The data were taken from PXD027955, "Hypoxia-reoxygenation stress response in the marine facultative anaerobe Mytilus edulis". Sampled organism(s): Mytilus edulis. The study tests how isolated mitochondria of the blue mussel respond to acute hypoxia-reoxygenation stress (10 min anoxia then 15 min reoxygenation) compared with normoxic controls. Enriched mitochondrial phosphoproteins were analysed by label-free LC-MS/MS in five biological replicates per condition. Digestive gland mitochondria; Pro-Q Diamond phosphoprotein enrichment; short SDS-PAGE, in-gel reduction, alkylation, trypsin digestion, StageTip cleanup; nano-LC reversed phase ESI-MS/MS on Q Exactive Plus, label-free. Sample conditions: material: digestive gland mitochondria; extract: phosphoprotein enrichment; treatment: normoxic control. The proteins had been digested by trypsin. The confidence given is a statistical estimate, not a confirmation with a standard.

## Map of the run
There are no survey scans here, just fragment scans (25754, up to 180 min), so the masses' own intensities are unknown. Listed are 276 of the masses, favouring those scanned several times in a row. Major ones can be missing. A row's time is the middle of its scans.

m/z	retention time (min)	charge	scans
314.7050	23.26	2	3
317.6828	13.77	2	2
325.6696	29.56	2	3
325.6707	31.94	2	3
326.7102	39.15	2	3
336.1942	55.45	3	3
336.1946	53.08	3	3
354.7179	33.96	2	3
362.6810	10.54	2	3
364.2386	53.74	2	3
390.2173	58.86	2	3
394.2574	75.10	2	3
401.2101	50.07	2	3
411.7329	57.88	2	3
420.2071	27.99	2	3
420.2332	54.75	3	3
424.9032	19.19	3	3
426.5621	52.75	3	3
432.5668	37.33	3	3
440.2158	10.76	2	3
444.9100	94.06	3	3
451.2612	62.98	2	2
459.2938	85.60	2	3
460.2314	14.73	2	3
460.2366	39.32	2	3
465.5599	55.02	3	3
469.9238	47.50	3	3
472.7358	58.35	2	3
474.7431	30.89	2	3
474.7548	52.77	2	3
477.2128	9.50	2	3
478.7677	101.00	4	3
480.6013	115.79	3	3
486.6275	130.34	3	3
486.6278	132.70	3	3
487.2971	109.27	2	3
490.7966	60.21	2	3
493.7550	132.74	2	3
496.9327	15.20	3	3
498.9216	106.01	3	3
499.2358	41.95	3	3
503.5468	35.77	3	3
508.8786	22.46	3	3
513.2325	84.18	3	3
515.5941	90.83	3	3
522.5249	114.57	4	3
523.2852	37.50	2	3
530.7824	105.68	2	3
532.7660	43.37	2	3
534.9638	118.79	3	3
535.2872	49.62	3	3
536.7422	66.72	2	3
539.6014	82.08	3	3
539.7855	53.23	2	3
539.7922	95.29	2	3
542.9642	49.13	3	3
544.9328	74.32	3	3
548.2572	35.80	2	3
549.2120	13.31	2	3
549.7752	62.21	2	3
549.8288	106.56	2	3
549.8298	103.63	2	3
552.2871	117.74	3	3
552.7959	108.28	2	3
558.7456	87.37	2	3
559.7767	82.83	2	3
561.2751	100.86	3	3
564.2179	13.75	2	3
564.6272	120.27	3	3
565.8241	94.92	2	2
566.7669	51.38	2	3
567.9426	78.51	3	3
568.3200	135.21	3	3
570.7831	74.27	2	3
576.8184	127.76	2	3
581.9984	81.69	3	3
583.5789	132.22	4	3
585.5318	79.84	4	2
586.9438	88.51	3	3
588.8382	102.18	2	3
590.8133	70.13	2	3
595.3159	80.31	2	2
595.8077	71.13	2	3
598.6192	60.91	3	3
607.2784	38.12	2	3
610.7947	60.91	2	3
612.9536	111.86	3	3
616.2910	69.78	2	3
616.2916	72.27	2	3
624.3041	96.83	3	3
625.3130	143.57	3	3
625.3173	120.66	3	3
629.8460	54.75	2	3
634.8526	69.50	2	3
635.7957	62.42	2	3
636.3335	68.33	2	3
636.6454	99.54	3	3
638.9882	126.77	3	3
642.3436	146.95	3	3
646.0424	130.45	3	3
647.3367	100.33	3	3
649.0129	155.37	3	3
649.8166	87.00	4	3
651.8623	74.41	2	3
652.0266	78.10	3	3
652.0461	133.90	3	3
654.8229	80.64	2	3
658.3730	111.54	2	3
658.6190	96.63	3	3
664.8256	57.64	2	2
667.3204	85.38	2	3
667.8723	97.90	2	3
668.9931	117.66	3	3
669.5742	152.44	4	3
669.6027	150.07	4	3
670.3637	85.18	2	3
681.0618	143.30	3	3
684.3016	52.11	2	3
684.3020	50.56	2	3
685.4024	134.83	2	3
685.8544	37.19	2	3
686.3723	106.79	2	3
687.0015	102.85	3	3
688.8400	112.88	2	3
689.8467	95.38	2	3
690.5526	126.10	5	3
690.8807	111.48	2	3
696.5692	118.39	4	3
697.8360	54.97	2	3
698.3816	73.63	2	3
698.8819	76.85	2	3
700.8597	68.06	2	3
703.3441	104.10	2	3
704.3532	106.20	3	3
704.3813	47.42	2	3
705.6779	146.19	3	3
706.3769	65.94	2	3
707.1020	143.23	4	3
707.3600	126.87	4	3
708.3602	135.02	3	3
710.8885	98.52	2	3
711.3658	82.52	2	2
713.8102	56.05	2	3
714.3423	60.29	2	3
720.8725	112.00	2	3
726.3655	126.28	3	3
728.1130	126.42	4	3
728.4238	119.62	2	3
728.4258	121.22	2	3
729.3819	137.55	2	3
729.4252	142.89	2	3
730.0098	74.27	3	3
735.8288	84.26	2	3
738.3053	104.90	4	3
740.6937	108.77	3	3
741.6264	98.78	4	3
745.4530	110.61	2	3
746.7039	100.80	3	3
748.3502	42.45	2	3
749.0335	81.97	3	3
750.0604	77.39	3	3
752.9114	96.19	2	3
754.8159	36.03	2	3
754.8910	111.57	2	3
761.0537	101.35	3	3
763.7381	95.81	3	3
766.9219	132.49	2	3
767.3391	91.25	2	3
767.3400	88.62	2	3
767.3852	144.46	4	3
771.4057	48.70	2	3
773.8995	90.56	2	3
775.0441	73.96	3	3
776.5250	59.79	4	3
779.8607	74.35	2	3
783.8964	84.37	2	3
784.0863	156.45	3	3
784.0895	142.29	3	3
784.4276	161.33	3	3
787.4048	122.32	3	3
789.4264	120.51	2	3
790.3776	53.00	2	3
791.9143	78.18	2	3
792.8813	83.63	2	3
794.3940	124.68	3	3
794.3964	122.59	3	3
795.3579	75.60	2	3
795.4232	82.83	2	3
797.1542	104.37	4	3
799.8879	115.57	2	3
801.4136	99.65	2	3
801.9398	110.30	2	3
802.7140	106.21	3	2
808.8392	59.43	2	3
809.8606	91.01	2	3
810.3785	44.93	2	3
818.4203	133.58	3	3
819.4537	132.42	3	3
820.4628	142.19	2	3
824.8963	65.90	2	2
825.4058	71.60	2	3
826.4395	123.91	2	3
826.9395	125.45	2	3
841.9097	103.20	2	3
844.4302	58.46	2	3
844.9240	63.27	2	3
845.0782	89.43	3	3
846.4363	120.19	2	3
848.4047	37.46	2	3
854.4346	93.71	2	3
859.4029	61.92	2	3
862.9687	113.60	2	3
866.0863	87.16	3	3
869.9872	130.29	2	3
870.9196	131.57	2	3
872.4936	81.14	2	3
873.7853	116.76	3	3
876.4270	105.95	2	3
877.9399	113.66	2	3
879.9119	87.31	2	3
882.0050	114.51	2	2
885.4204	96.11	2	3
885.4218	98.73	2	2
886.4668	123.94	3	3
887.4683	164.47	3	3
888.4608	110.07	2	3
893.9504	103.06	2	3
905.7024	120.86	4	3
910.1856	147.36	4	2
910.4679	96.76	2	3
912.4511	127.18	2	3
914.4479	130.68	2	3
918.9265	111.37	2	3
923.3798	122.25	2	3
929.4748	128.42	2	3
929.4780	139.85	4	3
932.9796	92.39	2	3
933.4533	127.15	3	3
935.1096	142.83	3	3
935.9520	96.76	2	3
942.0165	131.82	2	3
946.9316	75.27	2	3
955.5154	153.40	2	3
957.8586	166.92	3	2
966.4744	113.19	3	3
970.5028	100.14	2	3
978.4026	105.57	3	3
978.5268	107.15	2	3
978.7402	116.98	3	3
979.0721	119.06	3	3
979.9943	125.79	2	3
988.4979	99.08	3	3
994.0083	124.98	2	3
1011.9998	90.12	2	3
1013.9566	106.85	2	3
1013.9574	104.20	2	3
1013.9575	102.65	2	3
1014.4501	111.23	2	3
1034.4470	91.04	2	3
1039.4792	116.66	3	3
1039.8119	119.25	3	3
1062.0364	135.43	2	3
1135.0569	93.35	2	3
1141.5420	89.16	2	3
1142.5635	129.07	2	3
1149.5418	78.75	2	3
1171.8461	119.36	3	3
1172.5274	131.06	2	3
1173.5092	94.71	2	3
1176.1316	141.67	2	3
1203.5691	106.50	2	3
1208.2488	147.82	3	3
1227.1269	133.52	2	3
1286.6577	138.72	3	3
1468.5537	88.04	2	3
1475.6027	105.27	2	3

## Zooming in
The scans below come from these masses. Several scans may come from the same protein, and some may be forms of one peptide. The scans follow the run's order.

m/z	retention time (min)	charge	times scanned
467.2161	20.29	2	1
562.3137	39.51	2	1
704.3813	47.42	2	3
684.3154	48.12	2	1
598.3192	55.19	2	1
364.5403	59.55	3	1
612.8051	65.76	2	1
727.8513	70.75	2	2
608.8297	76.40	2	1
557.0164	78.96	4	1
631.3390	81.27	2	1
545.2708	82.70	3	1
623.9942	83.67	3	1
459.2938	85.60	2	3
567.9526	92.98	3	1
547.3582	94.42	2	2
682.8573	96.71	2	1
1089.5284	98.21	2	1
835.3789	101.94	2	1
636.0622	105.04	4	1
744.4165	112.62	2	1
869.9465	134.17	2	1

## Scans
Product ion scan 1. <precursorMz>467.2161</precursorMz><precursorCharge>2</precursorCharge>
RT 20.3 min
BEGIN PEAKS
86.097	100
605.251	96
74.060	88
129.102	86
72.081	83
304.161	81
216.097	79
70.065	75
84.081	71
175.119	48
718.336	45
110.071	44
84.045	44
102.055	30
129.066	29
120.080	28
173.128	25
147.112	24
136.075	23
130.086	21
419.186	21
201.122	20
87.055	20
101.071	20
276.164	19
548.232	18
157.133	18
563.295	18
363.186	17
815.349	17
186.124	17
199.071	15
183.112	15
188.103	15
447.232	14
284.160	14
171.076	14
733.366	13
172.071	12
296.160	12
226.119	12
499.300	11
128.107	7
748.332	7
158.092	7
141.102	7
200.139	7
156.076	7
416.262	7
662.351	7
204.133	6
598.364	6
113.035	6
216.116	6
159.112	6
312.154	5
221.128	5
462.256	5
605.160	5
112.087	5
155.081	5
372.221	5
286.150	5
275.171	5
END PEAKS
Possible identities: {"TNLGEDER": 0.99}
Fragment matches:
| m/z | ion |
|---|---|
| 74.06 | a1 |
| 84.05 | immonium E-H2O |
| 86.10 | immonium L/I |
| 87.06 | immonium N |
| 102.06 | immonium E |
| 112.09 | immonium R-NH3 |
| 158.09 | y1-NH3 |
| 175.12 | y1 |
| 188.10 | a2 |
| 199.07 | b2-NH3 |
| 216.10 | b2 |
| 286.15 | y2-H2O |
| 304.16 | y2 |
| 312.15 | b3-NH3 |
| 419.19 | y3 |
| 548.23 | y4 |
| 605.25 | y5 |
| 718.34 | y6 |
| 815.35 | y7-NH3 |

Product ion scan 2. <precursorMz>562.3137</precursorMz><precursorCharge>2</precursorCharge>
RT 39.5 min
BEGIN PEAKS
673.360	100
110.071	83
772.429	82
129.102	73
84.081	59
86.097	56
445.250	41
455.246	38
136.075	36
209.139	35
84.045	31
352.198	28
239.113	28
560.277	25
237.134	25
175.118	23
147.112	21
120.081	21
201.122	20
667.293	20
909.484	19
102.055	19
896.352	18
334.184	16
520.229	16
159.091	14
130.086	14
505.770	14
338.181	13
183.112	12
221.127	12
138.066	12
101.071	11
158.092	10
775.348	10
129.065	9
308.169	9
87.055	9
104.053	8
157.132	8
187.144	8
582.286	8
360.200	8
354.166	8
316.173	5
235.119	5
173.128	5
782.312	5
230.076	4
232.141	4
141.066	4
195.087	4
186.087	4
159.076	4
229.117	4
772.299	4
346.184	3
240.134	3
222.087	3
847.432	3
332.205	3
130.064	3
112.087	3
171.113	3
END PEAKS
Possible identities: {"ITHVLDVNGR": 0.99}
Fragment matches:
| m/z | ion |
|---|---|
| 86.10 | immonium L/I |
| 87.06 | immonium N |
| 110.07 | immonium H |
| 112.09 | immonium R-NH3 |
| 158.09 | y1-NH3 |
| 175.12 | y1 |
| 187.14 | a2 |
| 201.12 | int. LD-CO |
| 209.14 | int. HV-CO |
| 229.12 | int. LD |
| 232.14 | y2 |
| 237.13 | int. HV |
| 239.11 | int. TH |
| 334.18 | b3-H2O |
| 338.18 | int. THV |
| 346.18 | y3 |
| 352.20 | b3 |
| 445.25 | y4 |
| 455.25 | y8++ |
| 505.77 | y9++ |
| 560.28 | y5 |
| 673.36 | y6 |
| 772.43 | y7 |
| 909.48 | y8 |

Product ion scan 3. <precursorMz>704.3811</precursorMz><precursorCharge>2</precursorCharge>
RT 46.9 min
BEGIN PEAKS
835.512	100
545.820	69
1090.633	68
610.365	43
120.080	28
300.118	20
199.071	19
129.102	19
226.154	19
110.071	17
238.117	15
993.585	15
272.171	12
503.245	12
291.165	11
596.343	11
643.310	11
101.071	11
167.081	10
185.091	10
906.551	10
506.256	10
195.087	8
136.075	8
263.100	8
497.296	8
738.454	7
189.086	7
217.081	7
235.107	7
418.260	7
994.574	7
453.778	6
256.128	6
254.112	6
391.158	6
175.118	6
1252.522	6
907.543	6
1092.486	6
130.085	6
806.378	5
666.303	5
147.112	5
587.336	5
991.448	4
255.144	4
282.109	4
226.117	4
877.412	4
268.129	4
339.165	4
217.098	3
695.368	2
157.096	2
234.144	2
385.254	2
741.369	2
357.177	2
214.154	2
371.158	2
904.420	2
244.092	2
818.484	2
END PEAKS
Possible identities: {"DTTPSAPKPQIPR": 0.99}
Fragment matches:
| m/z | ion |
|---|---|
| 101.07 | immonium Q |
| 157.10 | int. PS-CO |
| 167.08 | int. PS-H2O |
| 175.12 | y1 |
| 185.09 | int. PS |
| 189.09 | a2 |
| 199.07 | b2-H2O |
| 217.08 | b2 |
| 226.12 | int. PQ |
| 226.15 | int. PK |
| 238.12 | int. PSA-H2O |
| 255.14 | y2-NH3 |
| 256.13 | int. PSA |
| 272.17 | y2 |
| 300.12 | b3-H2O |
| 357.18 | int. TPSA |
| 385.25 | y3 |
| 418.26 | y7++ |
| 453.78 | y8++ |
| 497.30 | y9++ |
| 545.82 | y10++ |
| 587.34 | y11-H2O++ |
| 596.34 | y11++ |
| 610.37 | y5 |
| 738.45 | y6 |
| 818.48 | y7-NH3 |
| 835.51 | y7 |
| 906.55 | y8 |
| 993.59 | y9 |
| 1090.63 | y10 |
Apparently also in the isolation window: FDQIDNQC[Carbamidomethyl]TNAYHSQSGK, charge 3, m/z 704.97; its peaks: y1 147.11, b2 263.10, y3 291.17, b3 391.16, y5 506.26, y6 643.31, y7 806.38, y8 877.41, y9 991.45

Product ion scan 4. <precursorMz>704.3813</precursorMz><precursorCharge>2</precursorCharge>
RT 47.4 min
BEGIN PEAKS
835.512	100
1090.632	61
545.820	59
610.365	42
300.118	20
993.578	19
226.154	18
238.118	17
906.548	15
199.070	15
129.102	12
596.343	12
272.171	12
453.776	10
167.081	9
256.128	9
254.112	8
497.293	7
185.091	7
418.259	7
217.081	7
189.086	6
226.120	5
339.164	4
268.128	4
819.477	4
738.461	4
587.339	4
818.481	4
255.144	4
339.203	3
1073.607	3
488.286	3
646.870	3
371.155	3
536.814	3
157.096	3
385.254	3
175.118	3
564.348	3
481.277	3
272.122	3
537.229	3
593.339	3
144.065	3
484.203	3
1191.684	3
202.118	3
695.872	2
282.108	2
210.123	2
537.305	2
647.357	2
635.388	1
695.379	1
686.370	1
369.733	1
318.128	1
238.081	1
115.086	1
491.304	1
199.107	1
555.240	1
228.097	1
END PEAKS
Same precursor as scan 3. Recurring here: that scan's y7++, y8, y8++, y9, y9++, y10, y10++ and y11++.
Possible identities: {"DTTPSAPKPQIPR": 0.99}
Fragment matches:
| m/z | ion |
|---|---|
| 157.10 | int. PS-CO |
| 167.08 | int. PS-H2O |
| 175.12 | y1 |
| 185.09 | int. PS |
| 189.09 | a2 |
| 199.07 | b2-H2O |
| 199.11 | int. TP |
| 217.08 | b2 |
| 226.15 | int. PK |
| 238.12 | int. PSA-H2O |
| 255.14 | y2-NH3 |
| 256.13 | int. PSA |
| 272.17 | y2 |
| 300.12 | b3-H2O |
| 318.13 | b3 |
| 339.20 | int. PQI |
| 369.73 | y6++ |
| 385.25 | y3 |
| 418.26 | y7++ |
| 453.78 | y8++ |
| 481.28 | int. PSAPK |
| 484.20 | b5-H2O |
| 488.29 | y9-H2O++ |
| 497.29 | y9++ |
| 536.81 | y10-H2O++ |
| 537.31 | y10-NH3++ |
| 545.82 | y10++ |
| 555.24 | b6-H2O |
| 564.35 | int. PKPQI |
| 587.34 | y11-H2O++ |
| 593.34 | y5-NH3 |
| 596.34 | y11++ |
| 610.37 | y5 |
| 646.87 | y12++ |
| 695.38 | parent-H2O++ |
| 695.87 | parent-NH3++ |
| 738.46 | y6 |
| 818.48 | y7-NH3 |
| 819.48 | y7-NH3 13C |
| 835.51 | y7 |
| 906.55 | y8 |
| 993.58 | y9 |
| 1073.61 | y10-NH3 |
| 1090.63 | y10 |
| 1191.68 | y11 |

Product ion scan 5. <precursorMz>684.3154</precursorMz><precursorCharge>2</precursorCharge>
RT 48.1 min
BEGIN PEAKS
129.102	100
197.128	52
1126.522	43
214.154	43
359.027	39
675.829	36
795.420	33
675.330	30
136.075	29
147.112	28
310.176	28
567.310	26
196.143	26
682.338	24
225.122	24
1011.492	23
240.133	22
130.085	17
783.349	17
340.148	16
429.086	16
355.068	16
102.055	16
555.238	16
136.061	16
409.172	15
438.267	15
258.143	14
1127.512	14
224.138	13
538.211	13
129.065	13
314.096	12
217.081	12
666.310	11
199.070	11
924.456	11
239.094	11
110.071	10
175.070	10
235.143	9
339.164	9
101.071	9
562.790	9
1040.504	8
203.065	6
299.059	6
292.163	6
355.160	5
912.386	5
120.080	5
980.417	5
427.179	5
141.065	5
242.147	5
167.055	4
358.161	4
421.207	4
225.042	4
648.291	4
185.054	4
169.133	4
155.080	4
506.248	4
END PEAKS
Possible identities: unassigned

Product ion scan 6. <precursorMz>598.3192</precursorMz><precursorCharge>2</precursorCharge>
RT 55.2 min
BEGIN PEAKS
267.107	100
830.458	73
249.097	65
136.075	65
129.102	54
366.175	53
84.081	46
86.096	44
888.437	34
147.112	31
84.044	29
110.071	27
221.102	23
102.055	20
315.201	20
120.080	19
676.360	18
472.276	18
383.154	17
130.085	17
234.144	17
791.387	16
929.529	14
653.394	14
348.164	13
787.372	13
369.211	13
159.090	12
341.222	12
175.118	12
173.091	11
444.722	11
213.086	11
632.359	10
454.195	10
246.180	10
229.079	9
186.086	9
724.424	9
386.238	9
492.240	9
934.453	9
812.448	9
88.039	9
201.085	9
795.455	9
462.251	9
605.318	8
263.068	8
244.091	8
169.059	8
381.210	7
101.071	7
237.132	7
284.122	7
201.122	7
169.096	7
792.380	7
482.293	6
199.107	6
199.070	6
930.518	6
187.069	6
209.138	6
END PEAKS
Possible identities: {"EHVPTGLLDSK": 0.99}
Fragment matches:
| m/z | ion |
|---|---|
| 84.04 | immonium E-H2O |
| 84.08 | immonium K-NH3 |
| 86.10 | immonium L/I |
| 88.04 | immonium D |
| 102.06 | a1 |
| 110.07 | immonium H |
| 129.10 | y1-H2O |
| 130.09 | y1-NH3 |
| 147.11 | y1 |
| 199.11 | int. PT |
| 209.14 | int. HV-CO |
| 234.14 | y2 |
| 237.13 | int. HV |
| 249.10 | b2-H2O |
| 267.11 | b2 |
| 348.16 | b3-H2O |
| 366.18 | b3 |
| 369.21 | int. PTGL |
| 462.25 | y4 |
| 482.29 | int. PTGLL |
| 632.36 | y6 |
| 812.45 | y8-H2O |
| 830.46 | y8 |
| 929.53 | y9 |

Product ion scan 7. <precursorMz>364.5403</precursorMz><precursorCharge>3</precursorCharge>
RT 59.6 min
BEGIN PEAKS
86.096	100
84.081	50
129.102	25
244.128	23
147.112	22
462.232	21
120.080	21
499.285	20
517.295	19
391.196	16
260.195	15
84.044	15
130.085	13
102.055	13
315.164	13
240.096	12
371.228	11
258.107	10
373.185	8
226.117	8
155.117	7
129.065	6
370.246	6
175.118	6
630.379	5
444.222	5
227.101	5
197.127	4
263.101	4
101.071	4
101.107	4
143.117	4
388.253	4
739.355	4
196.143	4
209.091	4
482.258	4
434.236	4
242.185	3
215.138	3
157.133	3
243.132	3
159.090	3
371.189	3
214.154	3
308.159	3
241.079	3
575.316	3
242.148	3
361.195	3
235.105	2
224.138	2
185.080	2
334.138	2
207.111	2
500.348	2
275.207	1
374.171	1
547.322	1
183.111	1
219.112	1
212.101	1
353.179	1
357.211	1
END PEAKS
Possible identities: {"KDFALEQLK": 0.99}
Fragment matches:
| m/z | ion |
|---|---|
| 84.04 | immonium E-H2O |
| 84.08 | immonium K-NH3 |
| 86.10 | immonium L/I |
| 101.07 | immonium Q |
| 101.11 | a1 |
| 102.06 | immonium E |
| 120.08 | immonium F |
| 129.10 | y1-H2O |
| 130.09 | y1-NH3 |
| 147.11 | y1 |
| 214.15 | int. QL-CO |
| 215.14 | int. LE-CO |
| 219.11 | int. FA |
| 226.12 | b2-H2O |
| 227.10 | b2-NH3 |
| 235.11 | int. DF-CO |
| 240.10 | int. EQ-H2O |
| 242.15 | int. QL |
| 242.19 | y2-H2O |
| 243.13 | int. LE |
| 244.13 | b2 |
| 258.11 | int. EQ |
| 260.20 | y2 |
| 263.10 | int. DF |
| 334.14 | int. DFA |
| 353.18 | int. LEQ-H2O |
| 370.25 | y3-H2O |
| 371.19 | int. LEQ |
| 371.23 | y3-NH3 |
| 373.19 | b3-H2O |
| 374.17 | b3-NH3 |
| 388.25 | y3 |
| 391.20 | b3 |
| 434.24 | a4 |
| 444.22 | b4-H2O |
| 462.23 | b4 |
| 482.26 | y8++ |
| 499.29 | y4-H2O |
| 517.30 | y4 |
| 547.32 | a5 |
| 575.32 | b5 |
| 630.38 | y5 |

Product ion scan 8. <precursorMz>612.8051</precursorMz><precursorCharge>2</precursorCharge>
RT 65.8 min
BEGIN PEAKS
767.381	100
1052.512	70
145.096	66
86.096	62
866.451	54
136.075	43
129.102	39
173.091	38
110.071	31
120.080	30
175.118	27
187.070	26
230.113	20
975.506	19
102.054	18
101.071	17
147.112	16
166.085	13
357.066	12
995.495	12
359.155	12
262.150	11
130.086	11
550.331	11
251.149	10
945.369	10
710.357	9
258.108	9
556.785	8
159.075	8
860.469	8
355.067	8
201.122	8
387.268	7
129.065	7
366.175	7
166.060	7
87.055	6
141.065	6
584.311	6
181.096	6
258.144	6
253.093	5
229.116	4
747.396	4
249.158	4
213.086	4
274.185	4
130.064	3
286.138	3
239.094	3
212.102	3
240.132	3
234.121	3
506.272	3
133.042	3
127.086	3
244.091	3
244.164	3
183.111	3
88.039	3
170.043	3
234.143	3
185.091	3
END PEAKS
Possible identities: {"TAGEVGC[Carbamidomethyl]YLVR": 0.99}
Fragment matches:
| m/z | ion |
|---|---|
| 86.10 | immonium L/I |
| 101.07 | int. AG-CO |
| 102.05 | immonium E |
| 129.07 | int. AG |
| 133.04 | immonium C(cam) |
| 136.08 | immonium Y |
| 145.10 | a2 |
| 159.08 | int. GE-CO |
| 173.09 | b2 |
| 175.12 | y1 |
| 187.07 | int. GE |
| 201.12 | int. EV-CO |
| 212.10 | b3-H2O |
| 229.12 | int. EV |
| 230.11 | b3 |
| 258.11 | int. AGE |
| 274.19 | y2 |
| 286.14 | int. GEV |
| 359.16 | b4 |
| 387.27 | y3 |
| 550.33 | y4 |
| 710.36 | y5 |
| 767.38 | y6 |
| 866.45 | y7 |
| 995.50 | y8 |
| 1052.51 | y9 |

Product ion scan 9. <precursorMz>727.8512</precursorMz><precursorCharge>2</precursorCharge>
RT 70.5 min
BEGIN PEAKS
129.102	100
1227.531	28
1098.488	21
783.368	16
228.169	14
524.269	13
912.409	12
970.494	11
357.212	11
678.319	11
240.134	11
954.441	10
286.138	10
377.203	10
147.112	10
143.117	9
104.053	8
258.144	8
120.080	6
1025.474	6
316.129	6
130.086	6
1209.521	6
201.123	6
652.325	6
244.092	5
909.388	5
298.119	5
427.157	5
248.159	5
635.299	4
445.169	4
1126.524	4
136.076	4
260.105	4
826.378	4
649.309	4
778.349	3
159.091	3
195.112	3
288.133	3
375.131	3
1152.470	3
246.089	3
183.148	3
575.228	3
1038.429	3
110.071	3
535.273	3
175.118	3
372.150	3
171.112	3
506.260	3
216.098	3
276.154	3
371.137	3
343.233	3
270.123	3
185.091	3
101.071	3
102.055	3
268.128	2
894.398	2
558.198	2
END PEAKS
Possible identities: {"VKEWEMQFTEK": 0.99}
Fragment matches:
| m/z | ion |
|---|---|
| 101.07 | immonium Q |
| 102.06 | immonium E |
| 104.05 | immonium M |
| 120.08 | immonium F |
| 129.10 | y1-H2O |
| 130.09 | y1-NH3 |
| 147.11 | y1 |
| 159.09 | immonium W |
| 228.17 | b2 |
| 258.14 | y2-H2O |
| 260.11 | int. MQ |
| 276.15 | y2 |
| 288.13 | int. EW-CO |
| 298.12 | int. EW-H2O |
| 316.13 | int. EW |
| 357.21 | b3 |
| 377.20 | y3 |
| 427.16 | int. EWE-H2O |
| 445.17 | int. EWE |
| 506.26 | y4-H2O |
| 524.27 | y4 |
| 575.23 | int. WEMQ |
| 635.30 | y5-NH3 |
| 652.33 | y5 |
| 678.32 | y10++ |
| 783.37 | y6 |
| 894.40 | y7-H2O |
| 912.41 | y7 |
| 1098.49 | y8 |
| 1209.52 | y9-H2O |
| 1227.53 | y9 |

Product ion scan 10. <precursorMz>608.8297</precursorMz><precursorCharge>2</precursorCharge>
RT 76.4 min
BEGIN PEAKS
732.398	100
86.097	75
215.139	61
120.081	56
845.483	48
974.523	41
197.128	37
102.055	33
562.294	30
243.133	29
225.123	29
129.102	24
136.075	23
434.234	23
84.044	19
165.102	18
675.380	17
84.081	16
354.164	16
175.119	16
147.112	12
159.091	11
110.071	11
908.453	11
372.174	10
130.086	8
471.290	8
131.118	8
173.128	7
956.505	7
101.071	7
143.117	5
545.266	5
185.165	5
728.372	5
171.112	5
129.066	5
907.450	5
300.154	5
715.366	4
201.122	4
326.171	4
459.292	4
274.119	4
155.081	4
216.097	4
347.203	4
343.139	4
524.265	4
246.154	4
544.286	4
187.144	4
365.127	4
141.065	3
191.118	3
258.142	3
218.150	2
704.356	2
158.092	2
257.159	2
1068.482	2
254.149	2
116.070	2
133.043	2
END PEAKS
Possible identities: {"ELELGLQSTAR": 0.99}
Fragment matches:
| m/z | ion |
|---|---|
| 84.04 | immonium E-H2O |
| 86.10 | immonium L/I |
| 101.07 | immonium Q |
| 102.06 | a1 |
| 143.12 | int. LG-CO |
| 158.09 | y1-NH3 |
| 171.11 | int. LG |
| 175.12 | y1 |
| 215.14 | a2 |
| 216.10 | int. QS |
| 225.12 | b2-H2O |
| 243.13 | b2 |
| 246.15 | y2 |
| 300.15 | int. ELG |
| 347.20 | y3 |
| 354.16 | b3-H2O |
| 372.17 | b3 |
| 434.23 | y4 |
| 524.27 | b5-H2O |
| 544.29 | y5-H2O |
| 545.27 | y5-NH3 |
| 562.29 | y5 |
| 675.38 | y6 |
| 715.37 | y7-NH3 |
| 732.40 | y7 |
| 845.48 | y8 |
| 956.51 | y9-H2O |
| 974.52 | y9 |

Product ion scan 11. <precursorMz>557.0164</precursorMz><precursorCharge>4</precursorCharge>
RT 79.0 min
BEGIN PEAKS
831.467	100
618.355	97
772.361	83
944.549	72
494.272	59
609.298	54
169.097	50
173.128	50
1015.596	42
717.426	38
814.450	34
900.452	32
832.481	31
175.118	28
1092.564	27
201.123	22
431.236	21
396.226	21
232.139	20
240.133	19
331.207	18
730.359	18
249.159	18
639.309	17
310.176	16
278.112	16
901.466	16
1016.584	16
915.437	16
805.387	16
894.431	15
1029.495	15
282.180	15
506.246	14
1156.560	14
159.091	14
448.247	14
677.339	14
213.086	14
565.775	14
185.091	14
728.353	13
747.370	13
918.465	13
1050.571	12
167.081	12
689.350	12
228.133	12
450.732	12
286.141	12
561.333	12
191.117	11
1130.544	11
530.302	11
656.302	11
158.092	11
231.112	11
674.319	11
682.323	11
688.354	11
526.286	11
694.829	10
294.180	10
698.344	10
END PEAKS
Possible identities: {"VKEWEM[Oxidation]QFTEKYDYVGR with an M+1 precursor": 0.95}
Fragment matches:
| m/z | ion |
|---|---|
| 158.09 | y1-NH3 |
| 159.09 | immonium W |
| 175.12 | y1 |
| 232.14 | y2 |
| 331.21 | y3 |
| 450.73 | y7++ |
| 494.27 | y4 |
| 506.25 | y8-H2O++ |
| 565.78 | y9++ |
| 609.30 | y5 |
| 639.31 | y10++ |
| 694.83 | y11-NH3++ |
| 772.36 | y6 |
| 900.45 | y7 |
| 1029.50 | y8 |
| 1130.54 | y9 |

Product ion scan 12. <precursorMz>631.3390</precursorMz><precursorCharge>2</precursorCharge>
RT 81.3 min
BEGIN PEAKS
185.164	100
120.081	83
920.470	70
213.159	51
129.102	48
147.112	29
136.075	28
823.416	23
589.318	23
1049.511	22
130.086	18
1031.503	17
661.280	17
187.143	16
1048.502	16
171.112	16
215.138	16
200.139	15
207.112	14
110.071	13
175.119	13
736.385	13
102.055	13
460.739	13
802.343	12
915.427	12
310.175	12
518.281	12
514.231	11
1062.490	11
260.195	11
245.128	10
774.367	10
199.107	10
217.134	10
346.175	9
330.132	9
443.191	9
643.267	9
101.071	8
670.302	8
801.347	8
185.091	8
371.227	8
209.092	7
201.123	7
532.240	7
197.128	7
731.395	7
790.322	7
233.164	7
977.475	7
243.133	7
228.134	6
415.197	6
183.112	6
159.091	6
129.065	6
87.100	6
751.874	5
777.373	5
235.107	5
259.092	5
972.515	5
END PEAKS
Possible identities: {"VIEPSFAEEIK": 0.99}
Fragment matches:
| m/z | ion |
|---|---|
| 102.06 | immonium E |
| 120.08 | immonium F |
| 129.10 | y1-H2O |
| 130.09 | y1-NH3 |
| 147.11 | y1 |
| 185.09 | int. PS |
| 185.16 | a2 |
| 207.11 | int. SF-CO |
| 213.16 | b2 |
| 215.14 | int. IE-CO |
| 235.11 | int. SF |
| 243.13 | int. IE |
| 259.09 | int. EE |
| 260.20 | y2 |
| 371.23 | y3-H2O |
| 460.74 | y8++ |
| 518.28 | y4 |
| 532.24 | int. PSFAE |
| 589.32 | y5 |
| 661.28 | int. PSFAEE |
| 736.39 | y6 |
| 823.42 | y7 |
| 920.47 | y8 |
| 1031.50 | y9-H2O |
| 1049.51 | y9 |

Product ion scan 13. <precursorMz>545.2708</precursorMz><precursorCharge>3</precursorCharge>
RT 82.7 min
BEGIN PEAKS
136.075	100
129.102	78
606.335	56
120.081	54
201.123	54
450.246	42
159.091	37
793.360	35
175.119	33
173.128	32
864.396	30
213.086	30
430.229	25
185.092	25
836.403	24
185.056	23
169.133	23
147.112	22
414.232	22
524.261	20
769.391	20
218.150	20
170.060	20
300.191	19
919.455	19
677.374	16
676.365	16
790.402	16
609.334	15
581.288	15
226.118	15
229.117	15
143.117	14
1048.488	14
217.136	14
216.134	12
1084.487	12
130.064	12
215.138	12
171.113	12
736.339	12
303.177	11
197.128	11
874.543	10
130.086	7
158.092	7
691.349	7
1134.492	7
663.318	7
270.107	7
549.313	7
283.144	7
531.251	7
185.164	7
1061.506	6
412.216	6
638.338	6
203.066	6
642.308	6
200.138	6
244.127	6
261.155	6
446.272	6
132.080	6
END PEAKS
Possible identities: {"RFYGPDGAYGVFAGR with an M+1 precursor": 0.99}
Fragment matches:
| m/z | ion |
|---|---|
| 120.08 | immonium F |
| 136.08 | immonium Y |
| 158.09 | y1-NH3 |
| 175.12 | y1 |
| 270.11 | int. GPD |
| 303.18 | y3 |
| 450.25 | y4 |
| 524.26 | b4 |
| 549.31 | y5 |
| 606.34 | y6 |
| 736.34 | b6 |
| 769.39 | y7 |
| 793.36 | b7 |
| 836.40 | a8 |
| 864.40 | b8 |
| 1084.49 | b10 |

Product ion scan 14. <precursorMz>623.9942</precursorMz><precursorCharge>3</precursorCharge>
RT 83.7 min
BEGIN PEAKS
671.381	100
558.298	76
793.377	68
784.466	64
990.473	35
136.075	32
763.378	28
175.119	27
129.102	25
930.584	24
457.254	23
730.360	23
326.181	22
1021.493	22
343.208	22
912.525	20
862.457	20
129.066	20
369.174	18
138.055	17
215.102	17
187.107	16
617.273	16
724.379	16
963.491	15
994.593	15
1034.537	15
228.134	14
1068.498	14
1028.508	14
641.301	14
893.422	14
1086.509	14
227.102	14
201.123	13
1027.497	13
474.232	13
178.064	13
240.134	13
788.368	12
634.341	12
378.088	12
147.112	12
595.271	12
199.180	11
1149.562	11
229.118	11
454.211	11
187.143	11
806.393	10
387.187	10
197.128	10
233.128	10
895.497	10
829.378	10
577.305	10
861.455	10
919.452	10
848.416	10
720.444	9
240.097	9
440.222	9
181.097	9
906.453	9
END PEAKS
Possible identities: {"EKEPEPTFQILTNPAR": 0.99}
Fragment matches:
| m/z | ion |
|---|---|
| 175.12 | y1 |
| 227.10 | int. EP |
| 240.13 | b2-H2O |
| 326.18 | y3-NH3 |
| 343.21 | y3 |
| 369.17 | b3-H2O |
| 387.19 | b3 |
| 440.22 | y4-NH3 |
| 457.25 | y4 |
| 474.23 | int. PTFQ |
| 558.30 | y5 |
| 595.27 | b5-H2O |
| 671.38 | y6 |
| 784.47 | y7 |
| 793.38 | b7-H2O |
| 862.46 | y15-NH3++ |
| 895.50 | y8-NH3 |
| 912.53 | y8 |
| 1068.50 | b9-H2O |
| 1086.51 | b9 |

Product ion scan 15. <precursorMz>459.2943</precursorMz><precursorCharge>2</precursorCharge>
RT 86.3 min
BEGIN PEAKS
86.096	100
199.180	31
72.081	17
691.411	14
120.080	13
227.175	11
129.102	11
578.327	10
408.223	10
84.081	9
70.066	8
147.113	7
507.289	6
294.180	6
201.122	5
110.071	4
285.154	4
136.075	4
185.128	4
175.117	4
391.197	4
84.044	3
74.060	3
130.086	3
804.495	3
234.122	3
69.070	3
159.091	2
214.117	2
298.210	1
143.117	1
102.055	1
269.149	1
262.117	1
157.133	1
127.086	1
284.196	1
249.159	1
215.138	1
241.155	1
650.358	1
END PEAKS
Possible identities: {"ILIAVNFK": 0.99}
Fragment matches:
| m/z | ion |
|---|---|
| 72.08 | immonium V |
| 84.08 | immonium K-NH3 |
| 86.10 | immonium L/I |
| 120.08 | immonium F |
| 129.10 | y1-H2O |
| 130.09 | y1-NH3 |
| 147.11 | y1 |
| 157.13 | int. IA-CO |
| 185.13 | int. IA |
| 199.18 | a2 |
| 214.12 | int. VN |
| 227.18 | b2 |
| 234.12 | int. NF-CO |
| 262.12 | int. NF |
| 284.20 | int. IAV |
| 285.15 | int. AVN |
| 294.18 | y2 |
| 298.21 | int. LIA |
| 391.20 | y3-NH3 |
| 408.22 | y3 |
| 507.29 | y4 |
| 578.33 | y5 |
| 691.41 | y6 |
| 804.50 | y7 |

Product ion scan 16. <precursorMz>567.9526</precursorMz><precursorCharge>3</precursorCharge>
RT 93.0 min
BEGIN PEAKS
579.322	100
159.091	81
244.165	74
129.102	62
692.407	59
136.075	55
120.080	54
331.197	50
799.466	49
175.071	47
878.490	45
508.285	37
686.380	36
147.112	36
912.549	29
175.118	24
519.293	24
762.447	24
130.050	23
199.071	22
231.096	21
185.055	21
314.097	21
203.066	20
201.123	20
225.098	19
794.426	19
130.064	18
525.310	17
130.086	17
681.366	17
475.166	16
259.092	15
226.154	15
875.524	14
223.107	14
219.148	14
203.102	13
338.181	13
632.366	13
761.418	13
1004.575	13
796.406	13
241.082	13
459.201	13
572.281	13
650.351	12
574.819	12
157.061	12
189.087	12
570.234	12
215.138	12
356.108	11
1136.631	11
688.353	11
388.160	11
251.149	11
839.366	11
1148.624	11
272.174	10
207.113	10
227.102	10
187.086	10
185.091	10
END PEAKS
Possible identities: {"DSEAYSHLLNQISPK": 0.99}
Fragment matches:
| m/z | ion |
|---|---|
| 129.10 | y1-H2O |
| 130.09 | y1-NH3 |
| 136.08 | immonium Y |
| 147.11 | y1 |
| 175.07 | a2 |
| 185.06 | b2-H2O |
| 203.07 | b2 |
| 226.15 | y2-H2O |
| 244.17 | y2 |
| 314.10 | b3-H2O |
| 331.20 | y3 |
| 338.18 | int. SHL |
| 388.16 | int. YSH |
| 459.20 | int. AYSH |
| 525.31 | y9++ |
| 650.35 | y11++ |
| 686.38 | y6 |
| 799.47 | y7 |
| 912.55 | y8 |
| 1136.63 | y10 |

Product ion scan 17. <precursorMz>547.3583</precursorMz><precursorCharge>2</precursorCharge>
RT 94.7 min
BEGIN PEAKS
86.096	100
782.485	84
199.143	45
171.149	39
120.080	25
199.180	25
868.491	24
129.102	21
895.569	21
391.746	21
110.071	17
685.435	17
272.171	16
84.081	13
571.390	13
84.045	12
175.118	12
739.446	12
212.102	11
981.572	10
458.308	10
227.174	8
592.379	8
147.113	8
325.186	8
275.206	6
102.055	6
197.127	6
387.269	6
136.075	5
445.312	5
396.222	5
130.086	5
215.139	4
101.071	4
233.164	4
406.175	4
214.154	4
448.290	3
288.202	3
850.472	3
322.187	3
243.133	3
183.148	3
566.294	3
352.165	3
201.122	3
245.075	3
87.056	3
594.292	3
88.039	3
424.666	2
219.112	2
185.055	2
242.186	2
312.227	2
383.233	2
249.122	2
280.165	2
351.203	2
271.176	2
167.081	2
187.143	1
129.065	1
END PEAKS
Possible identities: {"VVLPNLAVIR": 0.99}
Fragment matches:
| m/z | ion |
|---|---|
| 86.10 | immonium L/I |
| 87.06 | immonium N |
| 171.15 | a2 |
| 175.12 | y1 |
| 199.14 | b2 |
| 212.10 | int. PN |
| 271.18 | y2-NH3 |
| 288.20 | y2 |
| 312.23 | b3 |
| 325.19 | int. LPN |
| 383.23 | y7-NH3++ |
| 387.27 | y3 |
| 391.75 | y7++ |
| 396.22 | int. PNLA |
| 448.29 | y8++ |
| 458.31 | y4 |
| 571.39 | y5 |
| 685.44 | y6 |
| 782.49 | y7 |
| 895.57 | y8 |
Apparently also in the isolation window: ILEFFGLKK, charge 2, m/z 547.83; its peaks: y1 147.11, b2 227.17, y2 275.21, y4 445.31, y5 592.38, y6 739.45, y7 868.49, y8 981.57

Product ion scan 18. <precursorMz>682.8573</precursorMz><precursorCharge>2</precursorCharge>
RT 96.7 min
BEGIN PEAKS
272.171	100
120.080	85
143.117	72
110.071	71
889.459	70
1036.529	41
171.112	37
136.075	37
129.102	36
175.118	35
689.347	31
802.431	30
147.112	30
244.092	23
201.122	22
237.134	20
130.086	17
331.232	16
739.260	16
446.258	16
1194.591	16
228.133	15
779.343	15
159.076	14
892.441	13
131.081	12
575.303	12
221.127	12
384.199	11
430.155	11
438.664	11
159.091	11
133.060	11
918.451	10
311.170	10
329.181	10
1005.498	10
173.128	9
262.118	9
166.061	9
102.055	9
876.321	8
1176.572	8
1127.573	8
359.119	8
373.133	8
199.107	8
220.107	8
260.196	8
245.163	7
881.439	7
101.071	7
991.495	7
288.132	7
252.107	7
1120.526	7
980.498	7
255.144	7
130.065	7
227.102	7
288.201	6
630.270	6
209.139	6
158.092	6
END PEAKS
Possible identities: {"GLGTFSLNEDALK": 0.99}
Fragment matches:
| m/z | ion |
|---|---|
| 102.06 | immonium E |
| 120.08 | immonium F |
| 129.10 | y1-H2O |
| 130.09 | y1-NH3 |
| 131.08 | int. GT-CO |
| 143.12 | a2 |
| 147.11 | y1 |
| 159.08 | int. GT |
| 171.11 | b2 |
| 173.13 | int. SL-CO |
| 201.12 | int. SL |
| 228.13 | b3 |
| 244.09 | int. NE |
| 260.20 | y2 |
| 311.17 | b4-H2O |
| 329.18 | b4 |
| 331.23 | y3 |
| 359.12 | int. NED |
| 430.16 | int. NEDA |
| 446.26 | y4 |
| 575.30 | y5 |
| 689.35 | y6 |
| 802.43 | y7 |
| 889.46 | y8 |
| 1036.53 | y9 |
| 1194.59 | y11 |

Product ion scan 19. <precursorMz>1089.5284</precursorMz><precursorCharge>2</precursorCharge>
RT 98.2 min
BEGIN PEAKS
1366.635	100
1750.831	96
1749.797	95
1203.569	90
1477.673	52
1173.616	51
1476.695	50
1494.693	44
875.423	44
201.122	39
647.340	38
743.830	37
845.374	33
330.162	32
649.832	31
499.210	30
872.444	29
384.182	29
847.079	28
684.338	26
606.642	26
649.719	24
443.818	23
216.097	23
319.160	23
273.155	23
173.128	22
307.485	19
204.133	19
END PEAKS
Possible identities: {"VTLDPSAQYNAEELNTLDGK": 0.90}
Fragment matches:
| m/z | ion |
|---|---|
| 173.13 | a2 |
| 201.12 | b2 |
| 204.13 | y2 |
| 216.10 | int. NT |
| 319.16 | y3 |
| 330.16 | int. TLD |
| 384.18 | int. PSAQ |
| 647.34 | y6 |
| 872.44 | y8-NH3 |
| 875.42 | y16++ |
| 1203.57 | y11 |
| 1366.64 | y12 |
| 1476.70 | y13-H2O |
| 1477.67 | y13-NH3 |
| 1494.69 | y13 |
| 1749.80 | y16 |

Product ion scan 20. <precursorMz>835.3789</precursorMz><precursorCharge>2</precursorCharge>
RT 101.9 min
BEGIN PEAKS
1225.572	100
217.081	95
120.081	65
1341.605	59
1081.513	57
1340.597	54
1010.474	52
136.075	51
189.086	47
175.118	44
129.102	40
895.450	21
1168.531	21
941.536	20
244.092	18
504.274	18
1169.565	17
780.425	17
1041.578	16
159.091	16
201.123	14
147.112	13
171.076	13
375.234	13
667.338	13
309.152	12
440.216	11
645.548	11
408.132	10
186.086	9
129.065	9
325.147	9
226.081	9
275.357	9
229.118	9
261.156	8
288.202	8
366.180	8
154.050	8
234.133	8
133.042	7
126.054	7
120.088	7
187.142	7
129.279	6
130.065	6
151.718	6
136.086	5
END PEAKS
Possible identities: {"SELDGSADDLYESIR": 0.99}
Fragment matches:
| m/z | ion |
|---|---|
| 136.08 | immonium Y |
| 175.12 | y1 |
| 189.09 | a2 |
| 201.12 | int. SI |
| 217.08 | b2 |
| 229.12 | int. LD |
| 288.20 | y2 |
| 375.23 | y3 |
| 504.27 | y4 |
| 667.34 | y5 |
| 780.43 | y6 |
| 895.45 | y7 |
| 1010.47 | y8 |
| 1081.51 | y9 |
| 1225.57 | y11 |
| 1340.60 | y12 |
| 1341.61 | y12 13C |

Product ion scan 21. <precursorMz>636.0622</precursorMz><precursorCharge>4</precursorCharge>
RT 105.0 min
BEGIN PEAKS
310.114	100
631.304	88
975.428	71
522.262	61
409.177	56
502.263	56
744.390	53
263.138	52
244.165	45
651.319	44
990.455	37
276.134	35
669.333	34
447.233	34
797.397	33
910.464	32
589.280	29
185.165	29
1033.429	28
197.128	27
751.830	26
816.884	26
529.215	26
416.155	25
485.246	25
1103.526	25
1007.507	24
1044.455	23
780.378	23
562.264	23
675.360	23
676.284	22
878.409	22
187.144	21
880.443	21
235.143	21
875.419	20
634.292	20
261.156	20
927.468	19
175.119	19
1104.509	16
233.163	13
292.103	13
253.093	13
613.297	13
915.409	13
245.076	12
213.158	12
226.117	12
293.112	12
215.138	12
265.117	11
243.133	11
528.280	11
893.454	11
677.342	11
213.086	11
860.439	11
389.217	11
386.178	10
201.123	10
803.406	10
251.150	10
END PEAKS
Possible identities: {"DGHVIFQLYDHIKPGC[Carbamidomethyl]VDWNK": 0.99}
Fragment matches:
| m/z | ion |
|---|---|
| 261.16 | y2 |
| 292.10 | b3-H2O |
| 310.11 | b3 |
| 389.22 | int. IFQ |
| 409.18 | b4 |
| 416.16 | int. YDH |
| 447.23 | y3 |
| 522.26 | b5 |
| 528.28 | b9-H2O++ |
| 562.26 | y4 |
| 651.32 | b6-H2O |
| 669.33 | b6 |
| 677.34 | y11++ |
| 780.38 | b7-NH3 |
| 797.40 | b7 |
| 893.45 | b8-NH3 |
| 910.46 | b8 |
| 975.43 | y8 |
| 1103.53 | y9 |
Apparently also in the isolation window: TTTDEQLEDMLESGNPK, charge 3, m/z 636.62; its peaks: y2 244.17, y5 502.26, y6 631.30, y7 744.39, y9 990.46, b9 1033.43

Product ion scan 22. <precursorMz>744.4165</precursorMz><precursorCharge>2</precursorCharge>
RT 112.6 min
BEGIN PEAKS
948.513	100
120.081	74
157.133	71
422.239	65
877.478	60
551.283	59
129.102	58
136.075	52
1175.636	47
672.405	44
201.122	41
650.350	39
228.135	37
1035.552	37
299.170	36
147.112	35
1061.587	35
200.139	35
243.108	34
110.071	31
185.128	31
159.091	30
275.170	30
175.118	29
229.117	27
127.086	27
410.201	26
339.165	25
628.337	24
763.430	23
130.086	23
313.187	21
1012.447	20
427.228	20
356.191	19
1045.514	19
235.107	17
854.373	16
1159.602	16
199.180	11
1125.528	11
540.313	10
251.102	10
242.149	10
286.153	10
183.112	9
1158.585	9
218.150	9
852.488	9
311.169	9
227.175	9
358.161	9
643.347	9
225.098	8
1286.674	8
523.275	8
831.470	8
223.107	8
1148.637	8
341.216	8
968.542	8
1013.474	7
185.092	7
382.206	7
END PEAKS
Possible identities: {"ALQNLANLVEFGAK": 0.99}
Fragment matches:
| m/z | ion |
|---|---|
| 120.08 | immonium F |
| 129.10 | y1-H2O |
| 130.09 | y1-NH3 |
| 147.11 | y1 |
| 157.13 | a2 |
| 185.13 | b2 |
| 200.14 | y2-H2O |
| 201.12 | y2-NH3 |
| 218.15 | y2 |
| 228.14 | int. NL |
| 229.12 | int. VE |
| 242.15 | int. LQ |
| 243.11 | int. QN |
| 275.17 | y3 |
| 299.17 | int. NLA |
| 313.19 | b3 |
| 356.19 | int. LQN |
| 410.20 | b4-NH3 |
| 422.24 | y4 |
| 427.23 | b4 |
| 540.31 | b5 |
| 551.28 | y5 |
| 643.35 | y12-H2O++ |
| 650.35 | y6 |
| 763.43 | y7 |
| 877.48 | y8 |
| 948.51 | y9 |
| 1061.59 | y10 |
| 1175.64 | y11 |
| 1286.67 | y12-NH3 |

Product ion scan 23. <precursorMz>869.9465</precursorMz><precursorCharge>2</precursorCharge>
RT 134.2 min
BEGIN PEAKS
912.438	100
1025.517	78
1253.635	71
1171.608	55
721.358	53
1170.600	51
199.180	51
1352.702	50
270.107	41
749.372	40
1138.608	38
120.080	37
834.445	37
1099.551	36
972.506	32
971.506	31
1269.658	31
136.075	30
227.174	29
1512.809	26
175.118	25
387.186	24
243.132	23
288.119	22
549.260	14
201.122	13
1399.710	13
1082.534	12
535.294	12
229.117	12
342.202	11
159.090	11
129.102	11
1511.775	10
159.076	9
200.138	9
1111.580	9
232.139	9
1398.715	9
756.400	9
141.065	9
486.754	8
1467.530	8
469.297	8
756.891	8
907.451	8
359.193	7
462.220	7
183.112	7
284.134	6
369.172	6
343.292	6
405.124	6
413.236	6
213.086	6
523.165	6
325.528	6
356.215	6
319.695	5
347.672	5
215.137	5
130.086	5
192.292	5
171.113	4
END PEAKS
Possible identities: {"GTEVVDLIYTVSTEGR": 0.99}
Fragment matches:
| m/z | ion |
|---|---|
| 136.08 | immonium Y |
| 141.07 | b2-H2O |
| 159.08 | b2 |
| 175.12 | y1 |
| 183.11 | int. TV-H2O |
| 201.12 | int. TV |
| 229.12 | int. EV |
| 232.14 | y2 |
| 270.11 | b3-H2O |
| 288.12 | b3 |
| 342.20 | int. DLI |
| 359.19 | a4 |
| 369.17 | b4-H2O |
| 387.19 | b4 |
| 549.26 | y5 |
| 749.37 | y7 |
| 912.44 | y8 |
| 972.51 | b9-H2O |
| 1025.52 | y9 |
| 1138.61 | y10 |
| 1253.64 | y11 |
| 1352.70 | y12 |
Apparently also in the isolation window: LILEVAQHLGENFVR, charge 2, m/z 869.49; its peaks: b2 227.17, b4 469.30, y4 535.29, y6 721.36, y7 834.45, y8 971.51, y10 1170.60, y11 1269.66, y12 1398.72

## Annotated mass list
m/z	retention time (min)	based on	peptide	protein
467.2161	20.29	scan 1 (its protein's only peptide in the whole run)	TNLGEDER	SH3PXD2 (A0A8S3VET2) (rests on one peptide)
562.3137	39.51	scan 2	ITHVLDVNGR	1-phosphatidylinositol 4,5-bisphosphate phosphodiesterase (A0A8S3SHQ6)
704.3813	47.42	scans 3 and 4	DTTPSAPKPQIPR	PGRMC1_2 (A0A8S3QME0)
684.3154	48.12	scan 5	unknown	-
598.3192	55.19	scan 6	EHVPTGLLDSK	TROVE2 (A0A8S3SZ51)
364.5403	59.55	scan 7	KDFALEQLK	PGRMC1_2 (A0A8S3QME0)
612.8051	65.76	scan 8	TAGEVGC[Carbamidomethyl]YLVR	RASA1 (A0A8S3UQZ3)
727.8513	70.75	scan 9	VKEWEMQFTEK	PGRMC1_2 (A0A8S3QME0)
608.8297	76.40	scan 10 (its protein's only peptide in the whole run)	ELELGLQSTAR	ADP-ribosylation factor-like protein 15 (A0A8S3SQF6) (rests on one peptide)
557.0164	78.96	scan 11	VKEWEM[Oxidation]QFTEKYDYVGR with an M+1 precursor	PGRMC1_2 (A0A8S3QME0)
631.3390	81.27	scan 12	VIEPSFAEEIK	ATP1B (A0A8S3TET5)
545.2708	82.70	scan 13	RFYGPDGAYGVFAGR with an M+1 precursor	PGRMC1_2 (A0A8S3QME0)
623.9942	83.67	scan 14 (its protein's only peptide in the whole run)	EKEPEPTFQILTNPAR	PSMD1 (A0A8S3U7V1) (rests on one peptide)
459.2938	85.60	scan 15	ILIAVNFK	PGRMC1_2 (A0A8S3QME0)
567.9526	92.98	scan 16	DSEAYSHLLNQISPK	PLS3 (A0A8S3RSA0)
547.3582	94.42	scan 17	VVLPNLAVIR	1-phosphatidylinositol 4,5-bisphosphate phosphodiesterase (A0A8S3SHQ6)
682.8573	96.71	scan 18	GLGTFSLNEDALK	PGRMC1_2 (A0A8S3QME0)
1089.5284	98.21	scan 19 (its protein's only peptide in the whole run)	VTLDPSAQYNAEELNTLDGK	TRAPPC13 (A0A8S3V590) (rests on one peptide)
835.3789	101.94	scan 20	SELDGSADDLYESIR	RASA1 (A0A8S3UQZ3)
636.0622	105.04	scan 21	DGHVIFQLYDHIKPGC[Carbamidomethyl]VDWNK	PLS3 (A0A8S3RSA0)
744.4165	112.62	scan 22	ALQNLANLVEFGAK	RASA1 (A0A8S3UQZ3)
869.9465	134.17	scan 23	GTEVVDLIYTVSTEGR	TROVE2 (A0A8S3SZ51)

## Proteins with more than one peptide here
- Scans 2 and 17: 2 peptides of 1-phosphatidylinositol 4,5-bisphosphate phosphodiesterase (MEDL_34141, A0A8S3SHQ6). These scans cover residues 160-169 and 748-757 of its 1210 residues.
- Scans 3, 4, 7, 9, 11, 13, 15 and 18: 7 peptides of PGRMC1_2 (MEDL_12809, A0A8S3QME0). These scans cover residues 48-60, 64-72, 83-90, 99-113, 118-130 and 147-163 of its 193 residues.
- Scans 6 and 23: 2 peptides of TROVE2 (MEDL_36844, A0A8S3SZ51). These scans cover residues 60-75 and 193-203 of its 477 residues.
- Scans 8, 20 and 22: 3 peptides of RASA1 (MEDL_58062, A0A8S3UQZ3). These scans cover residues 76-86, 301-315 and 795-808 of its 879 residues.
- Scans 16 and 21: 2 peptides of PLS3 (MEDL_23495, A0A8S3RSA0). These scans cover residues 107-121 and 224-244 of its 433 residues.